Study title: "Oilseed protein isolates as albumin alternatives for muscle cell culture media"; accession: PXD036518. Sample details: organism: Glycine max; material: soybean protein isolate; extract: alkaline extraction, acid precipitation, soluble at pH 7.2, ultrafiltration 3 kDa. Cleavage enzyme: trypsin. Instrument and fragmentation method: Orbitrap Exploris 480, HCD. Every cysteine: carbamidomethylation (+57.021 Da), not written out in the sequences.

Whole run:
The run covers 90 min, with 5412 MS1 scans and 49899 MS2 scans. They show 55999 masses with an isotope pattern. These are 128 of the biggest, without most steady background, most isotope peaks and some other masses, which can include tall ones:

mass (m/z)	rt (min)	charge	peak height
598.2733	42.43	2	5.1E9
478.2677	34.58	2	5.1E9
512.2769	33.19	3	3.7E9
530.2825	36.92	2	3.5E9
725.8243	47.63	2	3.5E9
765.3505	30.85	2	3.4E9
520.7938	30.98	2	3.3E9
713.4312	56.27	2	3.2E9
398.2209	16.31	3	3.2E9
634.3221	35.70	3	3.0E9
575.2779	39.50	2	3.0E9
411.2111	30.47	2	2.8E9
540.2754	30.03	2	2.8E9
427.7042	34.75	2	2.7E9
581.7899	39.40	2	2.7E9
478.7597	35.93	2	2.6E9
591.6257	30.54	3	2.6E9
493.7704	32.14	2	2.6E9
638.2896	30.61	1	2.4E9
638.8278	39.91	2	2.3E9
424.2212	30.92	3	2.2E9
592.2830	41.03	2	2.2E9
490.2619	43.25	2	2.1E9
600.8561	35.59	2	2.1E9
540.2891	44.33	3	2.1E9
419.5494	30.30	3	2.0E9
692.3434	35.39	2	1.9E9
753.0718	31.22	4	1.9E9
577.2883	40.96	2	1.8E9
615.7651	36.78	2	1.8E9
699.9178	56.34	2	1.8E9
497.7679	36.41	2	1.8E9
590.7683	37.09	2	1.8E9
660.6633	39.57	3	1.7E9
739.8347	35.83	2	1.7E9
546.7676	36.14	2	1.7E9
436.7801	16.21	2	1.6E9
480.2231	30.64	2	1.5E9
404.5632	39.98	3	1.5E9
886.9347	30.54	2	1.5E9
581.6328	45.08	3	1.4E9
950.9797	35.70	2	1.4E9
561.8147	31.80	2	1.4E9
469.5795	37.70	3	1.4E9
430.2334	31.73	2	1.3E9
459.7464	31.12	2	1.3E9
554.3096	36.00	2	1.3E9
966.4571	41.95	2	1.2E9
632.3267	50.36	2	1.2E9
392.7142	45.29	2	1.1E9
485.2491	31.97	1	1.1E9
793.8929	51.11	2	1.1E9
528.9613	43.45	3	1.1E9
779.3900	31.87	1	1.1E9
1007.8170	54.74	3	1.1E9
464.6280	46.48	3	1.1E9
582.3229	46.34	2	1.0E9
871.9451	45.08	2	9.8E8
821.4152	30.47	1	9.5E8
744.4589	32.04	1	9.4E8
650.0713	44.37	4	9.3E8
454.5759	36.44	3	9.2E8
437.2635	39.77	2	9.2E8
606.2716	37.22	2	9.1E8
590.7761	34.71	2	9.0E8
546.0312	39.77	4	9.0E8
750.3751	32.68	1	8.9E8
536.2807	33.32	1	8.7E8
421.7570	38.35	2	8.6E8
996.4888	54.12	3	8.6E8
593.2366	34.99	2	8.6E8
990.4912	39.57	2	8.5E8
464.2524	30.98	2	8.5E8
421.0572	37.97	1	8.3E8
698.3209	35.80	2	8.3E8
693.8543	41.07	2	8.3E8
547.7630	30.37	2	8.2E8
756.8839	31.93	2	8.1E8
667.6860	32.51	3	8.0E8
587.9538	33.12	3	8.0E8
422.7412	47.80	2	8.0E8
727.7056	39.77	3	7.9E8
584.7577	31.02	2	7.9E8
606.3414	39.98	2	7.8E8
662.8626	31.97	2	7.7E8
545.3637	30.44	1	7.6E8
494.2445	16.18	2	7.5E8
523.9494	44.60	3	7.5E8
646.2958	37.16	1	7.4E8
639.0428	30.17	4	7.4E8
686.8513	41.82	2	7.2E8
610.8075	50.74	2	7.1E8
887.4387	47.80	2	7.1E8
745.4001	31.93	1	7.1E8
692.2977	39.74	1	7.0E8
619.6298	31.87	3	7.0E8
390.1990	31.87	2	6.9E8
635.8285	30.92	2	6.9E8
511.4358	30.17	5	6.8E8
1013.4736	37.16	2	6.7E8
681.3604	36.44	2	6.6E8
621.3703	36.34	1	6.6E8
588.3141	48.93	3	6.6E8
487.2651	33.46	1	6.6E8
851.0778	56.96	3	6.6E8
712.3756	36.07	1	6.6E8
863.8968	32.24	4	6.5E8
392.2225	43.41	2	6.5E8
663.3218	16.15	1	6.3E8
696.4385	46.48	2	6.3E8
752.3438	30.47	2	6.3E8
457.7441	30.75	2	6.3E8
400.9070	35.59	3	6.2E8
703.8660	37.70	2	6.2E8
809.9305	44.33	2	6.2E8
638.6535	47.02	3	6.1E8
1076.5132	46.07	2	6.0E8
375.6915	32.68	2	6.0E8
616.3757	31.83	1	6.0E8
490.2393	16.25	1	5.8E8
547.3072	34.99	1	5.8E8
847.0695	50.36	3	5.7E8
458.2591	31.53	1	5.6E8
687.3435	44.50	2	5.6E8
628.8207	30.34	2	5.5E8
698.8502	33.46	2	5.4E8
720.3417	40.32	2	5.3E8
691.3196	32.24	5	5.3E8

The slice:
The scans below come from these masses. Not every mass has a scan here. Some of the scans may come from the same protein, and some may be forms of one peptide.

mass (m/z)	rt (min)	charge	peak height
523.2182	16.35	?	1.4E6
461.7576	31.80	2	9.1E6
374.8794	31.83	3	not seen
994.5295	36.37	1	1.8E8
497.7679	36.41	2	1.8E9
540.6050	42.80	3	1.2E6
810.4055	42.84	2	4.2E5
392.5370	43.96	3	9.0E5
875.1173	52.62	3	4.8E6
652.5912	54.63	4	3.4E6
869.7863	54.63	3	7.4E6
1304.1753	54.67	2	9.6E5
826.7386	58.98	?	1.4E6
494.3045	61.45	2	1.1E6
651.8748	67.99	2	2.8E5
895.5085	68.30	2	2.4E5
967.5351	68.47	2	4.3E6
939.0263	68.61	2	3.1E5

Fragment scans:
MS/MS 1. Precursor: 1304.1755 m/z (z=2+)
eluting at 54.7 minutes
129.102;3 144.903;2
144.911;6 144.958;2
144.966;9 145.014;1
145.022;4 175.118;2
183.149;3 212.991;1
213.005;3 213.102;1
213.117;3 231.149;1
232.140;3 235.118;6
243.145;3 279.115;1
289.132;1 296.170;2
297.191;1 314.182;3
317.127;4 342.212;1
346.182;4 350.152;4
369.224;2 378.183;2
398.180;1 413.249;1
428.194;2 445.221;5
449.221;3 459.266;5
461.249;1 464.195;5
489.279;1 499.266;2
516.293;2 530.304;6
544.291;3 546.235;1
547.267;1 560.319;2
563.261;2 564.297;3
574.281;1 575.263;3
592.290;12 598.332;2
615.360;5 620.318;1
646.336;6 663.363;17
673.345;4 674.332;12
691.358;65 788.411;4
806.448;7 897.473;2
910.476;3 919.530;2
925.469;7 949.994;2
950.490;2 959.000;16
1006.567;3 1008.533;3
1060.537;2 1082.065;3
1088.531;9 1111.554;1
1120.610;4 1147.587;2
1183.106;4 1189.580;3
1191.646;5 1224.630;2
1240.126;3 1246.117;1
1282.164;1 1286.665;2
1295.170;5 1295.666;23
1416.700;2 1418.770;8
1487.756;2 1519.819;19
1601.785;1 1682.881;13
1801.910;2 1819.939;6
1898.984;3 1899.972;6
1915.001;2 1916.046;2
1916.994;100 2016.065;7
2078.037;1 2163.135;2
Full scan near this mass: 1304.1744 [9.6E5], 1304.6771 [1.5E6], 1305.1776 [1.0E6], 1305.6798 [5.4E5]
Peptide: KNAMFVPHYTLNANSIIYALNGR - 99%
Protein: Glycinin G2 (GY2, P04405)
Marked peaks:
y(1)	175.118
y(2)	232.140
y(3)	346.182
y(4)	459.266
y(5)	530.304
y(7)	806.448
y(8)	919.530
y(9)	1006.567
y(10)	1120.610
y(11)	1191.646
y(13)	1418.770
y(14)	1519.819
y(15)	1682.881
y(16)	1819.939
y(16)++	910.476
y(17)	1916.994
y(17)++	959.000
y(18)	2016.065
y(18)++	1008.533
y(19)	2163.135
y(19)++	1082.065
y(20)++	1147.587
y(21)++	1183.106
y(22)++	1240.126
b(2)	243.145
b(3)	314.182
b(4)	445.221
b(5)	592.290
b(6)	691.358
b(7)	788.411
b(8)	925.469
b(9)	1088.531
b(10)	1189.580
b(12)	1416.700
b(13)	1487.756
b(14)	1601.785
b(16)	1801.910
b(17)	1915.001
b(18)	2078.037
y(17)-H2O	1898.984
y(17)-NH3	1899.972
y(17)-H2O++	949.994
y(17)-NH3++	950.490
b(3)-H2O	296.170
b(4)-NH3	428.194
b(5)-H2O	574.281
b(5)-NH3	575.263
b(6)-H2O	673.345
b(6)-NH3	674.332
a(5)	564.297
a(6)	663.363
a(8)	897.473
a(9)	1060.537
p-H2O++	1295.170
p-NH3++	1295.666
PH internal	235.118
MF internal	279.115
NAM internal	317.127
AMF internal	350.152
MFV internal	378.183
PHY internal	398.180
AMFV internal	449.221
NAMF internal	464.195

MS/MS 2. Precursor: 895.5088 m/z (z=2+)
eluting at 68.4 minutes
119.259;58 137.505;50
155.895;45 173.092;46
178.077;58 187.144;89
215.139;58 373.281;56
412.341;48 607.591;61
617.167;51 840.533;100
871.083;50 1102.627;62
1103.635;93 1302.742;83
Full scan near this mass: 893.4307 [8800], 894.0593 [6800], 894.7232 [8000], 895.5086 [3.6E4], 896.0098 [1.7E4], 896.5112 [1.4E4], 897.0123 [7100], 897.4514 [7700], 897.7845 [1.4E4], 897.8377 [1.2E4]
Peptide: ITTATSLDFPALWLLK - 90%
Protein: Glycinin G2 (GY2, P04405)
Marked peaks:
y(3)	373.281
y(7)	840.533
y(9)	1102.627
y(11)	1302.742
b(2)	215.139
a(2)	187.144
TA internal	173.092

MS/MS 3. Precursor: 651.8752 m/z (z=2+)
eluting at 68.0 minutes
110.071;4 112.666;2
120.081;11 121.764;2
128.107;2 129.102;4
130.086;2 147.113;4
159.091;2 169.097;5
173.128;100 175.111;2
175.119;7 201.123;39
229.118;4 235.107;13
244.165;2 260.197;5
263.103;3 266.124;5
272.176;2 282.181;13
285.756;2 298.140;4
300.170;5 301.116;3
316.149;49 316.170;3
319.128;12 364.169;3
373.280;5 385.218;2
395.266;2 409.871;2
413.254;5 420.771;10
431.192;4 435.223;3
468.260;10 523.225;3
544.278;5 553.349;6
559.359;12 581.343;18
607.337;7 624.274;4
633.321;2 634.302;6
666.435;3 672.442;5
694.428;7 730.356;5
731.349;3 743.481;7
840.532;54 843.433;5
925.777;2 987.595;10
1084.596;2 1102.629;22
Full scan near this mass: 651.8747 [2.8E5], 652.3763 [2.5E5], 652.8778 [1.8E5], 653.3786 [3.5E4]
Compared with scan 2, this peptide measures about 487.27 Da lighter. The peaks in common include that scan's y(3), y(7) and y(9).
Peptide: SLDFPALWLLK - 99%
Protein: Glycinin G2 (GY2, P04405)
Marked peaks:
y(1)	147.113
y(2)	260.197
y(3)	373.280
y(4)	559.359
y(5)	672.442
y(6)	743.481
y(7)	840.532
y(7)++	420.771
y(8)	987.595
y(9)	1102.629
b(2)	201.123
b(3)	316.149
y(1)-H2O	129.102
y(1)-NH3	130.086
b(3)-H2O	298.140
a(2)	173.128
PA internal	169.097
LD internal	229.118
DF-CO internal	235.107
DF internal	263.103
LW-CO internal	272.176
PAL internal	282.181
LW internal	300.170
LWL internal	413.254
DFPA internal	431.192
PALW internal	468.260
PALWL internal	581.343
PALWLL internal	694.428
imm(F)	120.081
imm(W)	159.091

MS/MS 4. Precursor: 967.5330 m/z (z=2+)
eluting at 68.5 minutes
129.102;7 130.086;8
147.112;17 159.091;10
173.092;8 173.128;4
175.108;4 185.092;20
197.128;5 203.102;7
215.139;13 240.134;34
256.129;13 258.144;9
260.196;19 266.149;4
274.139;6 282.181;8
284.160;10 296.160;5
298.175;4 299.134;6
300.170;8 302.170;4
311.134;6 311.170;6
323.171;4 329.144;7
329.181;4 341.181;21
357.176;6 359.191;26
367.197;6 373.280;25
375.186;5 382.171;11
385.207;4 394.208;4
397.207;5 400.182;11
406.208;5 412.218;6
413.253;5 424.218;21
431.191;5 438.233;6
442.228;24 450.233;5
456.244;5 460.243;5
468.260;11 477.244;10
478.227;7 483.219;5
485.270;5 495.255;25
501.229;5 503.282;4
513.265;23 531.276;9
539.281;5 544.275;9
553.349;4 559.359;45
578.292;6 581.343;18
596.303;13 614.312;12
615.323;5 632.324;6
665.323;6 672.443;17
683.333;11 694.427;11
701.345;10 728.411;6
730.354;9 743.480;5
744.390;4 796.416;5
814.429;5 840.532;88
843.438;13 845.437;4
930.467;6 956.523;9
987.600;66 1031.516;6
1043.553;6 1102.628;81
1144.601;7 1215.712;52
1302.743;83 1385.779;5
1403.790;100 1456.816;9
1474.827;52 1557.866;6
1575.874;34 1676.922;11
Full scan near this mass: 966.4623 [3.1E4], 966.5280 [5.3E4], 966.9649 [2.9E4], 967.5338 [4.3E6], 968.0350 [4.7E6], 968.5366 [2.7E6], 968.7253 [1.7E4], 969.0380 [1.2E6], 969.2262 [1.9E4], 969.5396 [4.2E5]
Against scan 2, this peptide measures about 144.05 Da heavier. Recurring here: scan 2's y(3), y(7), y(9) and y(11). Shifted by that mass: that scan's b(2) to 359.191 (b(4) here).
Peptide: GSITTATSLDFPALWLLK - 99%
Protein: Glycinin G2 (GY2, P04405)
Marked peaks:
y(1)	147.112
y(2)	260.196
y(3)	373.280
y(4)	559.359
y(5)	672.443
y(6)	743.480
y(7)	840.532
y(8)	987.600
y(9)	1102.628
y(10)	1215.712
y(11)	1302.743
y(12)	1403.790
y(13)	1474.827
y(14)	1575.874
y(15)	1676.922
b(3)	258.144
b(4)	359.191
b(5)	460.243
b(6)	531.276
b(7)	632.324
y(1)-H2O	129.102
y(1)-NH3	130.086
y(12)-H2O	1385.779
y(13)-H2O	1456.816
y(14)-H2O	1557.866
b(3)-H2O	240.134
b(4)-H2O	341.181
b(5)-H2O	442.228
b(6)-H2O	513.265
b(7)-H2O	614.312
b(8)-H2O	701.345
b(9)-H2O	814.429
a(6)	503.282
TA internal	173.092
TT-CO internal	175.108
TT-H2O internal	185.092
IT-H2O internal	197.128
TT internal	203.102
IT internal	215.139
TTA-H2O internal	256.129
TTA internal	274.139
PAL internal	282.181
SIT-H2O internal	284.160
LW internal	300.170
SIT internal	302.170
TTAT internal	375.186
LWL internal	413.253
DFPA internal	431.191
PALW internal	468.260
PALWL internal	581.343
PALWLL internal	694.427
imm(W)	159.091

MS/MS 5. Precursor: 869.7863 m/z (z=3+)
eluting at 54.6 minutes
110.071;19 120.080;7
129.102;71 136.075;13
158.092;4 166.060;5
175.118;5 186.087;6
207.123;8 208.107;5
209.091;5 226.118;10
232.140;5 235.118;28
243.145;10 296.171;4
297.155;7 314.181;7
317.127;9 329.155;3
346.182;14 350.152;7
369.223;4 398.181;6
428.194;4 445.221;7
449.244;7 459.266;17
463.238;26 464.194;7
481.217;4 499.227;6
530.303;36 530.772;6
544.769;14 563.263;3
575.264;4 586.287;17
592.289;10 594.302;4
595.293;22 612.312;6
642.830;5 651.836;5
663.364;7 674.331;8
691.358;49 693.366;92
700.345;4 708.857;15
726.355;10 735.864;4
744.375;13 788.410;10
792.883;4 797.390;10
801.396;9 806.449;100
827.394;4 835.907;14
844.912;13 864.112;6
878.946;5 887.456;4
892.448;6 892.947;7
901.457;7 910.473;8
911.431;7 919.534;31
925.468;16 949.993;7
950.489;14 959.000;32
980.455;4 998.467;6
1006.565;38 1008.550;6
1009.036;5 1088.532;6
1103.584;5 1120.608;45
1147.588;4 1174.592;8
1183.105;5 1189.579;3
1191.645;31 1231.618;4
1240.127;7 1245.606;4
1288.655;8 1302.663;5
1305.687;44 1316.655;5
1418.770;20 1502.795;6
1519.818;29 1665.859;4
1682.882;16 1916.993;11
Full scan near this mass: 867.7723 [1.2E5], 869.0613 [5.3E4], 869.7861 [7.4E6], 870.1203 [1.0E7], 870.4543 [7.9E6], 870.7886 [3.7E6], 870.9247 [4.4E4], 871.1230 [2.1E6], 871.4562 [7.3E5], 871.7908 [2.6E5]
The same neutral mass as scan 1, at another charge and at about the same time. Shared peaks include scan 1's y(14), y(15), y(16)++, y(17), y(17)++, y(20)++, y(21)++ and y(22)++.
Peptide: KNAMFVPHYTLNANSIIYALNGR - 99%
Protein: Glycinin G2 (GY2, P04405)
Marked peaks:
y(1)	175.118
y(2)	232.140
y(3)	346.182
y(4)	459.266
y(5)	530.303
y(6)	693.366
y(7)	806.449
y(8)	919.534
y(9)	1006.565
y(10)	1120.608
y(11)	1191.645
y(12)	1305.687
y(13)	1418.770
y(14)	1519.818
y(15)	1682.882
y(16)++	910.473
y(17)	1916.993
y(17)++	959.000
y(20)++	1147.588
y(21)++	1183.105
y(22)++	1240.127
b(2)	243.145
b(3)	314.181
b(4)	445.221
b(5)	592.289
b(6)	691.358
b(7)	788.410
b(8)	925.468
b(8)++	463.238
b(9)	1088.532
b(9)++	544.769
b(10)	1189.579
b(10)++	595.293
b(11)	1302.663
b(11)++	651.836
b(12)++	708.857
b(13)++	744.375
b(14)++	801.396
b(15)++	844.912
b(16)++	901.457
y(1)-NH3	158.092
y(3)-NH3	329.155
y(10)-NH3	1103.584
y(12)-NH3	1288.655
y(14)-NH3	1502.795
y(15)-NH3	1665.859
y(17)-H2O++	949.993
y(17)-NH3++	950.489
y(21)-NH3++	1174.592
y(22)-NH3++	1231.618
b(2)-NH3	226.118
b(3)-H2O	296.171
b(3)-NH3	297.155
b(4)-NH3	428.194
b(5)-NH3	575.264
b(6)-NH3	674.331
b(10)-H2O++	586.287
b(11)-H2O++	642.830
b(12)-NH3++	700.345
b(13)-NH3++	735.864
b(14)-NH3++	792.883
b(15)-H2O++	835.907
b(16)-H2O++	892.448
b(16)-NH3++	892.947
a(6)	663.364
p-NH3+++	864.112
NA internal	186.087
PH-CO internal	207.123
PH internal	235.118
NAM internal	317.127
AMF internal	350.152
PHY internal	398.181
NAMF internal	464.194
PHYT internal	499.227
PHYTL internal	612.312
PHYTLN internal	726.355
imm(H)	110.071
imm(F)	120.080
imm(Y)	136.075

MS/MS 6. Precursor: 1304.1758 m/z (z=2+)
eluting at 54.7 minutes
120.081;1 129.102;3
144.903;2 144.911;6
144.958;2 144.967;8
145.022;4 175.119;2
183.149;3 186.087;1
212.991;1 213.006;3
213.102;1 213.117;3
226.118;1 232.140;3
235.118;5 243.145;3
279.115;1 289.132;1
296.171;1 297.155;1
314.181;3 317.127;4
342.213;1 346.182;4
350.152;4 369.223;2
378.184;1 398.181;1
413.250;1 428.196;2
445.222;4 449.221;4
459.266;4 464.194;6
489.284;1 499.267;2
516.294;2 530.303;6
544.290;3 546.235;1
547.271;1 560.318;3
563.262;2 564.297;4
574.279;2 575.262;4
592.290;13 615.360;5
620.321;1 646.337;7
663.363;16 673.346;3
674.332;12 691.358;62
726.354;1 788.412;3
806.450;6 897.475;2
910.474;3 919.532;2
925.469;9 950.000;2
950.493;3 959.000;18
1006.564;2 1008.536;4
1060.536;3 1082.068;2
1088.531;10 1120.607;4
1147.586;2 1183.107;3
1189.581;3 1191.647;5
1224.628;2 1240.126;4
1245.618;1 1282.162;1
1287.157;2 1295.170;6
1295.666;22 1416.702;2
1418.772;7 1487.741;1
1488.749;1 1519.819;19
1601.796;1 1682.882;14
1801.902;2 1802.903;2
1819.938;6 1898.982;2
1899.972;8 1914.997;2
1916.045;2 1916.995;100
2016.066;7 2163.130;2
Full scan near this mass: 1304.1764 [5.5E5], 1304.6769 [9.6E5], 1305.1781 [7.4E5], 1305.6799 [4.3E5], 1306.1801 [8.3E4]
Same neutral mass as scan 5, at another charge and at about the same time. The peaks in common include scan 5's y(14), y(15), y(16)++, y(17), y(17)++, y(20)++, y(21)++ and y(22)++.
Peptide: KNAMFVPHYTLNANSIIYALNGR - 99%
Protein: Glycinin G2 (GY2, P04405)
Marked peaks:
y(1)	175.119
y(2)	232.140
y(3)	346.182
y(4)	459.266
y(5)	530.303
y(7)	806.450
y(8)	919.532
y(9)	1006.564
y(10)	1120.607
y(11)	1191.647
y(13)	1418.772
y(14)	1519.819
y(15)	1682.882
y(16)	1819.938
y(16)++	910.474
y(17)	1916.995
y(17)++	959.000
y(18)	2016.066
y(18)++	1008.536
y(19)	2163.130
y(19)++	1082.068
y(20)++	1147.586
y(21)++	1183.107
y(22)++	1240.126
b(2)	243.145
b(3)	314.181
b(4)	445.222
b(5)	592.290
b(6)	691.358
b(7)	788.412
b(8)	925.469
b(9)	1088.531
b(10)	1189.581
b(12)	1416.702
b(13)	1487.741
b(14)	1601.796
b(16)	1801.902
b(17)	1914.997
y(16)-NH3	1802.903
y(17)-H2O	1898.982
y(17)-NH3	1899.972
y(17)-H2O++	950.000
y(17)-NH3++	950.493
b(2)-NH3	226.118
b(3)-H2O	296.171
b(3)-NH3	297.155
b(4)-NH3	428.196
b(5)-H2O	574.279
b(5)-NH3	575.262
b(6)-H2O	673.346
b(6)-NH3	674.332
a(5)	564.297
a(6)	663.363
a(8)	897.475
a(9)	1060.536
p-H2O++	1295.170
p-NH3++	1295.666
NA internal	186.087
PH internal	235.118
MF internal	279.115
NAM internal	317.127
AMF internal	350.152
MFV internal	378.184
PHY internal	398.181
AMFV internal	449.221
NAMF internal	464.194
PHYTLN internal	726.354
imm(F)	120.081
b(13) isotope	1488.749

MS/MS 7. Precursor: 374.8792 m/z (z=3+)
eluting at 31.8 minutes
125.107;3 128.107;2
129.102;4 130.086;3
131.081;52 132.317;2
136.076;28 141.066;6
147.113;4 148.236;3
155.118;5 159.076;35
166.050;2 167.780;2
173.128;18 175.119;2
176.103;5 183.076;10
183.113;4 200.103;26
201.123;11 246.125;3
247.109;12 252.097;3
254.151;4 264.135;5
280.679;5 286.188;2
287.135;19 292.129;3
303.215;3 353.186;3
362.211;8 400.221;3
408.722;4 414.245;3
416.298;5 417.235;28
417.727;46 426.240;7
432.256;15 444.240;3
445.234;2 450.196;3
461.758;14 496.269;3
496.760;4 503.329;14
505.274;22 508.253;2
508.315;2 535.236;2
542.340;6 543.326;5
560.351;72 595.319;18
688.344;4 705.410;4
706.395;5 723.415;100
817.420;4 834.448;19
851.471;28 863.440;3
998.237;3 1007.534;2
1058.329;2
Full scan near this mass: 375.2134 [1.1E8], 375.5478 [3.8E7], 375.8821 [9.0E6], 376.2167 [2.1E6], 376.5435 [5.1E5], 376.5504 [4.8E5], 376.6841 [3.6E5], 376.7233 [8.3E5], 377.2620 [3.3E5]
Peptide: LSAQYGSLRK - 99%
Protein: Glycinin G2 (GY2, P04405)
Marked peaks:
y(1)	147.113
y(2)	303.215
y(3)	416.298
y(4)	503.329
y(5)	560.351
y(5)++	280.679
y(6)	723.415
y(6)++	362.211
y(7)	851.471
y(7)++	426.240
y(8)++	461.758
y(9)++	505.274
b(2)	201.123
b(4)	400.221
y(1)-H2O	129.102
y(1)-NH3	130.086
y(2)-NH3	286.188
y(5)-H2O	542.340
y(5)-NH3	543.326
y(6)-H2O	705.410
y(6)-NH3	706.395
y(7)-NH3	834.448
y(7)-H2O++	417.235
y(7)-NH3++	417.727
y(9)-H2O++	496.269
y(9)-NH3++	496.760
b(2)-H2O	183.113
b(3)-H2O	254.151
a(2)	173.128
SA-CO internal	131.081
SA-H2O internal	141.066
SA internal	159.076
AQ internal	200.103
QY-CO internal	264.135
SAQ internal	287.135
QY internal	292.129
GSLR internal	414.245
SAQY internal	450.196
imm(Y)	136.076

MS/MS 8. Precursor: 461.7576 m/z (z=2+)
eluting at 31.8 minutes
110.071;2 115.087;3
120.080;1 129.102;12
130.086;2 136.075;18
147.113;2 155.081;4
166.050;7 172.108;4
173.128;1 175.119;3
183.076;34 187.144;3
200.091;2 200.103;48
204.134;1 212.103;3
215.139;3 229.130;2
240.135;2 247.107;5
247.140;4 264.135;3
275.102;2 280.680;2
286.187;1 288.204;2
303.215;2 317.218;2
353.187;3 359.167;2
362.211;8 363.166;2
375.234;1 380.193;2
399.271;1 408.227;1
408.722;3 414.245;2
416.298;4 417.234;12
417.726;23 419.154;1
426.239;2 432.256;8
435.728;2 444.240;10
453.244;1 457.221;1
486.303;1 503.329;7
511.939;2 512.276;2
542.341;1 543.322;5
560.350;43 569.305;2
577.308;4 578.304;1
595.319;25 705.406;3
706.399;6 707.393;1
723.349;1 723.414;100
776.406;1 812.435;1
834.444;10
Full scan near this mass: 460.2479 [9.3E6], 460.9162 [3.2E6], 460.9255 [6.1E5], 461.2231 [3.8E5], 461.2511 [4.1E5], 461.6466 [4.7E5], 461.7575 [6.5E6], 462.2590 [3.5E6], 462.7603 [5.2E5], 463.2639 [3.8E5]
Relative to scan 7, the neutral mass is about 200.12 Da lighter. The peaks in common include that scan's y(2), y(3), y(4), y(5), y(5)++, y(6), y(6)++ and y(7)++. Moved by the same mass: scan 7's b(4) to 200.103 (b(2) here).
Peptide: AQYGSLRK - 99%
Protein: Glycinin G2 (GY2, P04405)
Marked peaks:
y(1)	147.113
y(2)	303.215
y(3)	416.298
y(4)	503.329
y(5)	560.350
y(5)++	280.680
y(6)	723.414
y(6)++	362.211
y(7)++	426.239
b(2)	200.103
b(3)	363.166
b(7)	776.406
y(1)-H2O	129.102
y(1)-NH3	130.086
y(2)-NH3	286.187
y(3)-NH3	399.271
y(4)-NH3	486.303
y(5)-H2O	542.341
y(5)-NH3	543.322
y(6)-H2O	705.406
y(7)-NH3	834.444
y(7)-H2O++	417.234
y(7)-NH3++	417.726
b(2)-NH3	183.076
b(7)-NH3++	380.193
a(2)	172.108
p-NH3++	453.244
GSLR internal	414.245
imm(Y)	136.075

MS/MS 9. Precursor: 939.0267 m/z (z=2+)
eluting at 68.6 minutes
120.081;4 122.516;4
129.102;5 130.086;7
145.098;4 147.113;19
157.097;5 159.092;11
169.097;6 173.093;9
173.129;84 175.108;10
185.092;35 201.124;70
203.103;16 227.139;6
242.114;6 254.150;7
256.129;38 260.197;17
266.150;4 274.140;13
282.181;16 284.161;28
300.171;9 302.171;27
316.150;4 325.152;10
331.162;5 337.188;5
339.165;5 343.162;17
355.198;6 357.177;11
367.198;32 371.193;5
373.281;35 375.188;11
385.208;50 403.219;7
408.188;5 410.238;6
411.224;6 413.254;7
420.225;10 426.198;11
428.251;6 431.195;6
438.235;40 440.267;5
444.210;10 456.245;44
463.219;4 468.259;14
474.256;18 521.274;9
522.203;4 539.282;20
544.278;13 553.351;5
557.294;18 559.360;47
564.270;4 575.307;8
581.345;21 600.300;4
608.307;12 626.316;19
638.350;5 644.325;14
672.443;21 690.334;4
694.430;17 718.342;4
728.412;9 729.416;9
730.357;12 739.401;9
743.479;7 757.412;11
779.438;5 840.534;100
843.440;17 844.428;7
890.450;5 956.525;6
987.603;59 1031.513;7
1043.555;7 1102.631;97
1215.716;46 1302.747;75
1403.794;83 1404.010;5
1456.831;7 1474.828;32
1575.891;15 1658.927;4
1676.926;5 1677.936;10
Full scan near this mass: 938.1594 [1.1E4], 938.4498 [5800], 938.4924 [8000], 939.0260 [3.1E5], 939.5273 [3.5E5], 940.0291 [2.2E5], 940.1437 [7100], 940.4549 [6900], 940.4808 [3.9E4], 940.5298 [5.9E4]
Relative to scan 4, the neutral mass is about 57.01 Da lighter. Shared peaks include that scan's y(8), y(9), y(10), y(11), y(12), y(13), y(14) and y(15). Moved by the same mass: scan 4's b(4) to 302.171 (b(3) here), b(5) to 403.219 (b(4) here), b(6) to 474.256 (b(5) here), b(7) to 575.307 (b(6) here).
Peptide: SITTATSLDFPALWLLK - 99%
Protein: Glycinin G2 (GY2, P04405)
Marked peaks:
y(1)	147.113
y(2)	260.197
y(3)	373.281
y(4)	559.360
y(5)	672.443
y(6)	743.479
y(7)	840.534
y(8)	987.603
y(9)	1102.631
y(10)	1215.716
y(11)	1302.747
y(12)	1403.794
y(13)	1474.828
y(14)	1575.891
y(15)	1676.926
b(2)	201.124
b(3)	302.171
b(4)	403.219
b(5)	474.256
b(6)	575.307
b(9)	890.450
y(1)-H2O	129.102
y(1)-NH3	130.086
y(13)-H2O	1456.831
y(14)-H2O++	779.438
y(15)-H2O	1658.927
b(3)-H2O	284.161
b(4)-H2O	385.208
b(5)-H2O	456.245
b(6)-H2O	557.294
b(7)-H2O	644.325
b(8)-H2O	757.412
a(2)	173.129
TA-CO internal	145.098
PA internal	169.097
TA internal	173.093
TT-CO internal	175.108
TT-H2O internal	185.092
TT internal	203.103
TTA-H2O internal	256.129
TTA internal	274.140
PAL internal	282.181
LW internal	300.171
SLD internal	316.150
TTAT internal	375.188
LWL internal	413.254
DFPA internal	431.195
SLDF internal	463.219
PALW internal	468.259
PALWL internal	581.345
PALWLL internal	694.430
imm(F)	120.081
imm(W)	159.092
y(15) isotope	1677.936

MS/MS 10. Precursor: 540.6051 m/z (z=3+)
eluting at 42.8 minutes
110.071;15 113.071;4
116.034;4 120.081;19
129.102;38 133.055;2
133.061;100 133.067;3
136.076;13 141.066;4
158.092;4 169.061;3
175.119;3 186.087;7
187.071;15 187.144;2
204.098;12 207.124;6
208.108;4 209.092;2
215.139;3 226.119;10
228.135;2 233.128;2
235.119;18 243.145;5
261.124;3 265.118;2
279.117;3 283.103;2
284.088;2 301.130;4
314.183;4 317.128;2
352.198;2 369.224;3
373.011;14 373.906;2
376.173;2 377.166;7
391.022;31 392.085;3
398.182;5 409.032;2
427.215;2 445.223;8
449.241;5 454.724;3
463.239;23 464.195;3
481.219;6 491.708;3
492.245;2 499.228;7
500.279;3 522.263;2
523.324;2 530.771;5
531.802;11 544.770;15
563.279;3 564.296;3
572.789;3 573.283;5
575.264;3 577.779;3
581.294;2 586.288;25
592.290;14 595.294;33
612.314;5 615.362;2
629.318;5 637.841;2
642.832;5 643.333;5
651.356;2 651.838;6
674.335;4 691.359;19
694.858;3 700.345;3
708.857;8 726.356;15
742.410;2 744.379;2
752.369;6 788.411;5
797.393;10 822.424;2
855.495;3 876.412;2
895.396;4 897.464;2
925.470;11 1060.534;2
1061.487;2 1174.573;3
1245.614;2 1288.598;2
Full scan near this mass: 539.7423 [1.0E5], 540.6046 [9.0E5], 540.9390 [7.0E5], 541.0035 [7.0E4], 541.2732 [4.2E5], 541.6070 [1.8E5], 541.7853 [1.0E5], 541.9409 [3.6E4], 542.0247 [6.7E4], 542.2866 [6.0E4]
Relative to scan 1, this peptide measures about 987.54 Da lighter. Recurring here: scan 1's b(2), b(3), b(4), b(5), b(6), b(7) and b(8). Moved by the same mass: scan 1's y(11) to 204.098 (y(2) here).
Peptide: KNAMFVPHYTLNAN - 99%
Protein: Glycinin G2 (GY2, P04405)
Marked peaks:
y(1)	133.061
y(2)	204.098
b(2)	243.145
b(3)	314.183
b(4)	445.223
b(5)	592.290
b(6)	691.359
b(7)	788.411
b(8)	925.470
b(8)++	463.239
b(9)++	544.770
b(10)++	595.294
b(11)++	651.838
b(12)++	708.857
b(13)++	744.379
y(1)-NH3	116.034
y(2)-H2O	186.087
y(2)-NH3	187.071
b(2)-NH3	226.119
b(2)-H2O++	113.071
b(4)-H2O	427.215
b(5)-NH3	575.264
b(6)-NH3	674.335
b(8)-NH3++	454.724
b(10)-H2O++	586.288
b(11)-H2O++	642.832
b(12)-NH3++	700.345
a(5)	564.296
TL-CO internal	187.144
PH-CO internal	207.124
TL internal	215.139
LN internal	228.135
PH internal	235.119
YT internal	265.118
MF internal	279.117
HY internal	301.130
NAM internal	317.128
PHY internal	398.182
NAMF internal	464.195
YTLN internal	492.245
PHYT internal	499.228
PHYTL internal	612.314
PHYTLN internal	726.356
imm(H)	110.071
imm(F)	120.081
imm(Y)	136.076
b(11)-H2O++ isotope	643.333

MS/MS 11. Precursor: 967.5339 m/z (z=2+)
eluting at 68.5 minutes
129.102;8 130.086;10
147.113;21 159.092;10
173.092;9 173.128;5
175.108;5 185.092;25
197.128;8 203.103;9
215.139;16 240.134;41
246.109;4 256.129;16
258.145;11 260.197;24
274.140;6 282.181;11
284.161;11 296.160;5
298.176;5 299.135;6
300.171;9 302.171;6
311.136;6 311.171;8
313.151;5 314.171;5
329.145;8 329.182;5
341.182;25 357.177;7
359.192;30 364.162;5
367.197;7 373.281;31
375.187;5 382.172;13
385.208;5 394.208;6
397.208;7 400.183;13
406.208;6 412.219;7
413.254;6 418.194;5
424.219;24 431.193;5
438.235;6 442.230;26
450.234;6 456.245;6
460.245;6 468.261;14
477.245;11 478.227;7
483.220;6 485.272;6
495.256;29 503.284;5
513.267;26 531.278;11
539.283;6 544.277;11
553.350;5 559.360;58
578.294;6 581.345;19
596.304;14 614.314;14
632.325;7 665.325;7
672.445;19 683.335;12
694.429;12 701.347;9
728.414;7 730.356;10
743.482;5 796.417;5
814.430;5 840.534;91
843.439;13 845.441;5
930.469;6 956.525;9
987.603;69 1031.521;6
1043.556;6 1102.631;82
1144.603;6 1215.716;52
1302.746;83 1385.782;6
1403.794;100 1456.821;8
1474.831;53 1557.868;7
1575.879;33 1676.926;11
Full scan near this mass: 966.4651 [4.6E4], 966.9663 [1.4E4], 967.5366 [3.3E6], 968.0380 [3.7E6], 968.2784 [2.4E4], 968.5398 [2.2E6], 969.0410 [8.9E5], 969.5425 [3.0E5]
The same precursor as scan 4 and at about the same time. Shared peaks include scan 4's y(8), y(9), y(10), y(11), y(12), y(13), y(14) and y(15).
Peptide: GSITTATSLDFPALWLLK - 99%
Protein: Glycinin G2 (GY2, P04405)
Marked peaks:
y(1)	147.113
y(2)	260.197
y(3)	373.281
y(4)	559.360
y(5)	672.445
y(6)	743.482
y(7)	840.534
y(8)	987.603
y(9)	1102.631
y(10)	1215.716
y(11)	1302.746
y(12)	1403.794
y(13)	1474.831
y(14)	1575.879
y(15)	1676.926
b(3)	258.145
b(4)	359.192
b(5)	460.245
b(6)	531.278
b(7)	632.325
y(1)-H2O	129.102
y(1)-NH3	130.086
y(12)-H2O	1385.782
y(13)-H2O	1456.821
y(14)-H2O	1557.868
b(3)-H2O	240.134
b(4)-H2O	341.182
b(5)-H2O	442.230
b(6)-H2O	513.267
b(7)-H2O	614.314
b(8)-H2O	701.347
b(9)-H2O	814.430
a(6)	503.284
TA internal	173.092
TT-CO internal	175.108
TT-H2O internal	185.092
IT-H2O internal	197.128
TT internal	203.103
IT internal	215.139
TTA-H2O internal	256.129
TTA internal	274.140
PAL internal	282.181
SIT-H2O internal	284.161
LW internal	300.171
SIT internal	302.171
TTAT internal	375.187
LWL internal	413.254
DFPA internal	431.193
PALW internal	468.261
PALWL internal	581.345
PALWLL internal	694.429
imm(W)	159.092

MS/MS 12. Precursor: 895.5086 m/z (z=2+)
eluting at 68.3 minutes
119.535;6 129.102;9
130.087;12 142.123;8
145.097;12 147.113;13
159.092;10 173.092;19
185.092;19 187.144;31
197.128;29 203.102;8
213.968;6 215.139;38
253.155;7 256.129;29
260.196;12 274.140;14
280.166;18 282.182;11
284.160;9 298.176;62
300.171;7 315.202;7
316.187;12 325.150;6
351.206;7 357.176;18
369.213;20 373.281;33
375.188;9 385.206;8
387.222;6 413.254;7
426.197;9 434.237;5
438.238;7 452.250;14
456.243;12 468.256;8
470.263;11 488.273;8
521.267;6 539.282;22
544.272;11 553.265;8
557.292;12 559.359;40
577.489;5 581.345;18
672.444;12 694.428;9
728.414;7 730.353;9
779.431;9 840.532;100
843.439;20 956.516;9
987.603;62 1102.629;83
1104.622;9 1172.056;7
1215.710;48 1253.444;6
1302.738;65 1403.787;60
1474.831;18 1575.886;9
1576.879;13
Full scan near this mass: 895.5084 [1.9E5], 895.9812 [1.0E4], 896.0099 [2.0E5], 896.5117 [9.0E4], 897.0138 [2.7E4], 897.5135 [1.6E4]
The same precursor as scan 2 and at about the same time. Shared peaks include that scan's b(2), y(3), y(7), y(9) and y(11).
Peptide: ITTATSLDFPALWLLK - 99%
Protein: Glycinin G2 (GY2, P04405)
Marked peaks:
y(1)	147.113
y(2)	260.196
y(3)	373.281
y(4)	559.359
y(5)	672.444
y(7)	840.532
y(8)	987.603
y(9)	1102.629
y(10)	1215.710
y(11)	1302.738
y(12)	1403.787
y(13)	1474.831
y(14)	1575.886
b(2)	215.139
b(3)	316.187
b(4)	387.222
b(5)	488.273
y(1)-H2O	129.102
y(1)-NH3	130.087
y(14)-H2O++	779.431
b(2)-H2O	197.128
b(3)-H2O	298.176
b(4)-H2O	369.213
b(5)-H2O	470.263
b(6)-H2O	557.292
a(2)	187.144
TA-CO internal	145.097
TA internal	173.092
TT-H2O internal	185.092
TT internal	203.102
TTA-H2O internal	256.129
TTA internal	274.140
PAL internal	282.182
LW internal	300.171
TTAT internal	375.188
LWL internal	413.254
PALWL internal	581.345
PALWLL internal	694.428
imm(W)	159.092
y(14) isotope	1576.879

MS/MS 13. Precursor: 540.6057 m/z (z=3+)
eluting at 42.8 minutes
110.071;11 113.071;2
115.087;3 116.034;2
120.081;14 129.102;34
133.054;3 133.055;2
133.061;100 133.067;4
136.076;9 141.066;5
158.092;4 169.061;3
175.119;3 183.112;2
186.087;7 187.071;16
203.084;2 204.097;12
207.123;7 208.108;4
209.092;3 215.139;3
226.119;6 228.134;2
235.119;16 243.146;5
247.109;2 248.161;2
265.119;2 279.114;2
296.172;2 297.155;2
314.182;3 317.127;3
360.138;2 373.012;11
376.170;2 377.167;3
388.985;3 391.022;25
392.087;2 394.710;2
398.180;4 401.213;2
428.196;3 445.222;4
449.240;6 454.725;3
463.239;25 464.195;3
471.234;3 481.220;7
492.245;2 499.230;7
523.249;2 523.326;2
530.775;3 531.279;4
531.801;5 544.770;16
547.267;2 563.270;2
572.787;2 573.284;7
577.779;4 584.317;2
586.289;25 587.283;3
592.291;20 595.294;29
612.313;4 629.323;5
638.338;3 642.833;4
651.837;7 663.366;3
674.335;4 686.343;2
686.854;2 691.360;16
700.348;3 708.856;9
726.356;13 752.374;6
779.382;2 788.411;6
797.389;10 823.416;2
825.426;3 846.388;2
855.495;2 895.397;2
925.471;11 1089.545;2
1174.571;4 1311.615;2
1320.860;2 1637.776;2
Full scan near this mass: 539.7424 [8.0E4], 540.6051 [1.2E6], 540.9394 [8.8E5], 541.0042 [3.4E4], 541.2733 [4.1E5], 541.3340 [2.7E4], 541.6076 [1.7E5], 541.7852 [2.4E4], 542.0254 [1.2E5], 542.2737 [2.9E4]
The same precursor as scan 10 and at about the same time. The peaks in common include that scan's b(8), b(8)++, b(9)++, b(10)++, b(11)++, b(12)++, y(1) and y(2).
Peptide: KNAMFVPHYTLNAN - 99%
Protein: Glycinin G2 (GY2, P04405)
Marked peaks:
y(1)	133.061
y(2)	204.097
b(2)	243.146
b(3)	314.182
b(4)	445.222
b(5)	592.291
b(6)	691.360
b(7)	788.411
b(7)++	394.710
b(8)	925.471
b(8)++	463.239
b(9)++	544.770
b(10)++	595.294
b(11)++	651.837
b(12)++	708.856
y(1)-NH3	116.034
y(2)-H2O	186.087
y(2)-NH3	187.071
b(2)-NH3	226.119
b(2)-H2O++	113.071
b(3)-H2O	296.172
b(3)-NH3	297.155
b(4)-NH3	428.196
b(6)-NH3	674.335
b(8)-NH3++	454.725
b(10)-H2O++	586.289
b(11)-H2O++	642.833
b(12)-NH3++	700.348
a(6)	663.366
AM internal	203.084
PH-CO internal	207.123
TL internal	215.139
LN internal	228.134
PH internal	235.119
YT-H2O internal	247.109
YT internal	265.119
MF internal	279.114
NAM internal	317.127
PHY internal	398.180
NAMF internal	464.195
YTLN internal	492.245
PHYT internal	499.230
PHYTL internal	612.313
PHYTLN internal	726.356
imm(H)	110.071
imm(F)	120.081
imm(Y)	136.076

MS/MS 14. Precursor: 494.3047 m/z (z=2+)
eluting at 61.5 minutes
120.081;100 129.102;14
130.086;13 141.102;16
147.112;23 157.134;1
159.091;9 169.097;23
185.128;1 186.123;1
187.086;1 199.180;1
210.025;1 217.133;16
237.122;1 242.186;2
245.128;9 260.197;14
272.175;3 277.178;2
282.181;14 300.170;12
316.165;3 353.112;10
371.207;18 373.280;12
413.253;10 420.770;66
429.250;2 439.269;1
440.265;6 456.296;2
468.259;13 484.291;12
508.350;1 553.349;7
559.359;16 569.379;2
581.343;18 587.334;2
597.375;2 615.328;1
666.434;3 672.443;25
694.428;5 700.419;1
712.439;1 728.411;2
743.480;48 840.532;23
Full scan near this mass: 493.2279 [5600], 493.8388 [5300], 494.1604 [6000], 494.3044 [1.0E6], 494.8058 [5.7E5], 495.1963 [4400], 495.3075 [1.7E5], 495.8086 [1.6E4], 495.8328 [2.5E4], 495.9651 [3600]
Compared with scan 3, this peptide measures about 315.14 Da lighter. Shared peaks include that scan's y(1), y(2), y(3), y(4), y(5), y(6), y(7) and y(7)++.
Peptide: FPALWLLK - 99%
Protein: Glycinin G2 (GY2, P04405)
Marked peaks:
y(1)	147.112
y(2)	260.197
y(3)	373.280
y(4)	559.359
y(5)	672.443
y(6)	743.480
y(7)	840.532
y(7)++	420.770
b(2)	245.128
b(3)	316.165
b(4)	429.250
b(5)	615.328
b(6)	728.411
y(1)-H2O	129.102
y(1)-NH3	130.086
y(2)-H2O	242.186
a(2)	217.133
a(5)	587.334
a(6)	700.419
PA-CO internal	141.102
AL-CO internal	157.134
PA internal	169.097
AL internal	185.128
LW-CO internal	272.175
PAL internal	282.181
LW internal	300.170
ALW internal	371.207
LWL internal	413.253
PALW internal	468.259
ALWL internal	484.291
PALWL internal	581.343
PALWLL internal	694.428
imm(F)	120.081
imm(W)	159.091

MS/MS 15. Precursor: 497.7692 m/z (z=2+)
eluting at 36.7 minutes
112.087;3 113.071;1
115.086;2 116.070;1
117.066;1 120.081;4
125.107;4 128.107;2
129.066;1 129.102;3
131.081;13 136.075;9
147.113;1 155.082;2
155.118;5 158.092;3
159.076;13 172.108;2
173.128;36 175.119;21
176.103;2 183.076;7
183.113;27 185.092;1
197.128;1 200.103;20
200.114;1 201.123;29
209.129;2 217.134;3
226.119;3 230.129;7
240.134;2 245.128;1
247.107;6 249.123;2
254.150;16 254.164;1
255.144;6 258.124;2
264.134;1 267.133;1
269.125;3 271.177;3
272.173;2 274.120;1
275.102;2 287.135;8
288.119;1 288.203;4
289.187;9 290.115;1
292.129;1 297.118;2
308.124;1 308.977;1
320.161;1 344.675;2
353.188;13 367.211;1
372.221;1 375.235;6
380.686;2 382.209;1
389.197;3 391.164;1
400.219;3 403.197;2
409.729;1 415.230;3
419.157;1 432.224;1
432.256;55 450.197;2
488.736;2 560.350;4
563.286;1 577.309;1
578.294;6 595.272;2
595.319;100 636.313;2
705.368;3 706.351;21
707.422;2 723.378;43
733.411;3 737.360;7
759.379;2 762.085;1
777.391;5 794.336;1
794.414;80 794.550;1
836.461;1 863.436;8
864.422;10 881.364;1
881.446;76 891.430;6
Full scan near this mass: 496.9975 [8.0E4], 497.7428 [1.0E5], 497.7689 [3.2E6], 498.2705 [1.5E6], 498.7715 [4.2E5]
Against scan 7, the neutral mass is about 128.09 Da lighter. Recurring here: that scan's b(2) and b(4). Shifted by that mass: scan 7's y(2) to 175.119 (y(1) here), y(3) to 288.203 (y(2) here), y(4) to 375.235 (y(3) here), y(5) to 432.256 (y(4) here), y(6) to 595.319 (y(5) here).
Peptide: LSAQYGSLR - 99%
Protein: Glycinin G2 (GY2, P04405)
Marked peaks:
y(1)	175.119
y(2)	288.203
y(3)	375.235
y(4)	432.256
y(5)	595.319
y(6)	723.378
y(7)	794.414
y(8)	881.446
b(2)	201.123
b(4)	400.219
b(5)	563.286
y(1)-NH3	158.092
y(2)-NH3	271.177
y(4)-NH3	415.230
y(5)-H2O	577.309
y(5)-NH3	578.294
y(6)-H2O	705.368
y(6)-NH3	706.351
y(6)-H2O++	353.188
y(7)-NH3	777.391
y(7)-NH3++	389.197
y(8)-H2O	863.436
y(8)-NH3	864.422
y(8)-H2O++	432.224
b(2)-H2O	183.113
b(3)-H2O	254.150
b(4)-H2O	382.209
a(2)	173.128
a(4)	372.221
SA-CO internal	131.081
SA internal	159.076
AQ-CO internal	172.108
AQ internal	200.103
QY-CO internal	264.134
SAQ-H2O internal	269.125
SAQ internal	287.135
YGS-H2O internal	290.115
QY internal	292.129
YGS internal	308.124
SAQY internal	450.197
imm(R-NH3)	112.087
imm(Y)	136.075

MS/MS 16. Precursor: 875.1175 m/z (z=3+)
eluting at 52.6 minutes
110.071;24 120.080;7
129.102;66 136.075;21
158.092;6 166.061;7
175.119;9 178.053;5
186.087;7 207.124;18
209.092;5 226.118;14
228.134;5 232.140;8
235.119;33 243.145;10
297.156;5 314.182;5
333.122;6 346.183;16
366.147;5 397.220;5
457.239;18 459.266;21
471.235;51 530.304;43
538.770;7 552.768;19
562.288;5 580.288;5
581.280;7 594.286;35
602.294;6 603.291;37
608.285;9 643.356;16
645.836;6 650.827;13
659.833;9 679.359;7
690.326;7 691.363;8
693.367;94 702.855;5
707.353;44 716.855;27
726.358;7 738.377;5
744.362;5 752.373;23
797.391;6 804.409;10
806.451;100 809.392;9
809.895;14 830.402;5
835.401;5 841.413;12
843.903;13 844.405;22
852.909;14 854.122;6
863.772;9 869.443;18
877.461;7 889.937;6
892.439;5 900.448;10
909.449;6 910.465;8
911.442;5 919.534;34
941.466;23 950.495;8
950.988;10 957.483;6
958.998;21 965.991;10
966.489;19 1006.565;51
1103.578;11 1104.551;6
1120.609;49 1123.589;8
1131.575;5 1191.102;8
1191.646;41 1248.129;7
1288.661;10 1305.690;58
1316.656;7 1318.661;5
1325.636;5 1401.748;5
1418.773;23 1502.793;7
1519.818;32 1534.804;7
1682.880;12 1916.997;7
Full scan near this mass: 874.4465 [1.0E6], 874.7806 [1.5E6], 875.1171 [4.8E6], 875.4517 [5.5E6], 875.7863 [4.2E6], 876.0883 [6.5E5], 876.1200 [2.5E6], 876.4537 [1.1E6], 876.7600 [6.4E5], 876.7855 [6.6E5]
Against scan 5, this peptide measures about 15.99 Da heavier. Recurring here: that scan's y(10), y(11), y(12), y(13), y(14), y(15), y(17) and y(17)++. Shifted by that mass, divided by the ion's charge: scan 5's b(5) to 608.285, b(6) to 707.353, b(7) to 804.409, b(8) to 941.466, b(8)++ to 471.235.
Peptide: KNAM[Oxidation]FVPHYTLNANSIIYALNGR - 99%
Protein: Glycinin G2 (GY2, P04405)
Marked peaks:
y(1)	175.119
y(2)	232.140
y(3)	346.183
y(4)	459.266
y(5)	530.304
y(6)	693.367
y(7)	806.451
y(8)	919.534
y(9)	1006.565
y(10)	1120.609
y(11)	1191.646
y(12)	1305.690
y(13)	1418.773
y(14)	1519.818
y(15)	1682.880
y(17)	1916.997
y(17)++	958.998
y(21)++	1191.102
y(22)++	1248.129
b(2)	243.145
b(3)	314.182
b(5)	608.285
b(6)	707.353
b(7)	804.409
b(8)	941.466
b(8)++	471.235
b(9)++	552.768
b(10)++	603.291
b(11)	1318.661
b(11)++	659.833
b(12)++	716.855
b(13)++	752.373
b(14)++	809.392
b(15)++	852.909
b(16)++	909.449
b(17)++	965.991
y(1)-NH3	158.092
y(10)-NH3	1103.578
y(12)-NH3	1288.661
y(13)-NH3	1401.748
y(14)-NH3	1502.793
y(17)-NH3++	950.495
b(2)-NH3	226.118
b(3)-NH3	297.156
b(4)-CH4SO	397.220
b(6)-CH4SO	643.356
b(6)-NH3	690.326
b(8)-CH4SO	877.461
b(10)-H2O++	594.286
b(11)-H2O++	650.827
b(15)-H2O++	843.903
b(15)-NH3++	844.405
b(16)-H2O++	900.448
b(17)-NH3++	957.483
a(5)	580.288
a(6)	679.359
p-NH3+++	869.443
NA internal	186.087
PH-CO internal	207.124
LN internal	228.134
PH internal	235.119
NAM[Oxidation] internal	333.122
AM[Oxidation]F internal	366.147
PHYTLN internal	726.358
imm(H)	110.071
imm(F)	120.080
imm(Y)	136.075
b(14)++ isotope	809.895
y(17)-NH3++ isotope	950.988
b(17)++ isotope	966.489

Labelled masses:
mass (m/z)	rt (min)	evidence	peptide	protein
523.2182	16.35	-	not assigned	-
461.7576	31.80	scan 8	AQYGSLRK	GY2
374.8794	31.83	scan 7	LSAQYGSLRK	GY2
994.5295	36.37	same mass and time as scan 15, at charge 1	LSAQYGSLR	GY2
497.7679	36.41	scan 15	LSAQYGSLR	GY2
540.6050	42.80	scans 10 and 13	KNAMFVPHYTLNAN	GY2
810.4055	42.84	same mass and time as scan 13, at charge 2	KNAMFVPHYTLNAN	GY2
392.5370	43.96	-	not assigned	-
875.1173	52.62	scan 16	KNAM[Oxidation]FVPHYTLNANSIIYALNGR	GY2
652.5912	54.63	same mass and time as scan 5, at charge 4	KNAMFVPHYTLNANSIIYALNGR	GY2
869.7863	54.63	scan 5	KNAMFVPHYTLNANSIIYALNGR	GY2
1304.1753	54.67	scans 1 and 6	KNAMFVPHYTLNANSIIYALNGR	GY2
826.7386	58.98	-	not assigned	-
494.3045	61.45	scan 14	FPALWLLK	GY2
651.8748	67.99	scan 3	SLDFPALWLLK	GY2
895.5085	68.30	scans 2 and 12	ITTATSLDFPALWLLK	GY2
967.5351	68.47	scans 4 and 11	GSITTATSLDFPALWLLK	GY2
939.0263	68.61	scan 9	SITTATSLDFPALWLLK	GY2

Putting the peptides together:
- Scans 1, 2, 3, 4, 5, 6, 7, 8, 9, 10, 11, 12, 13, 14, 15 and 16: 10 peptides of Glycinin G2 (GY2, P04405). These scans cover residues 329-378 of its 485 residues.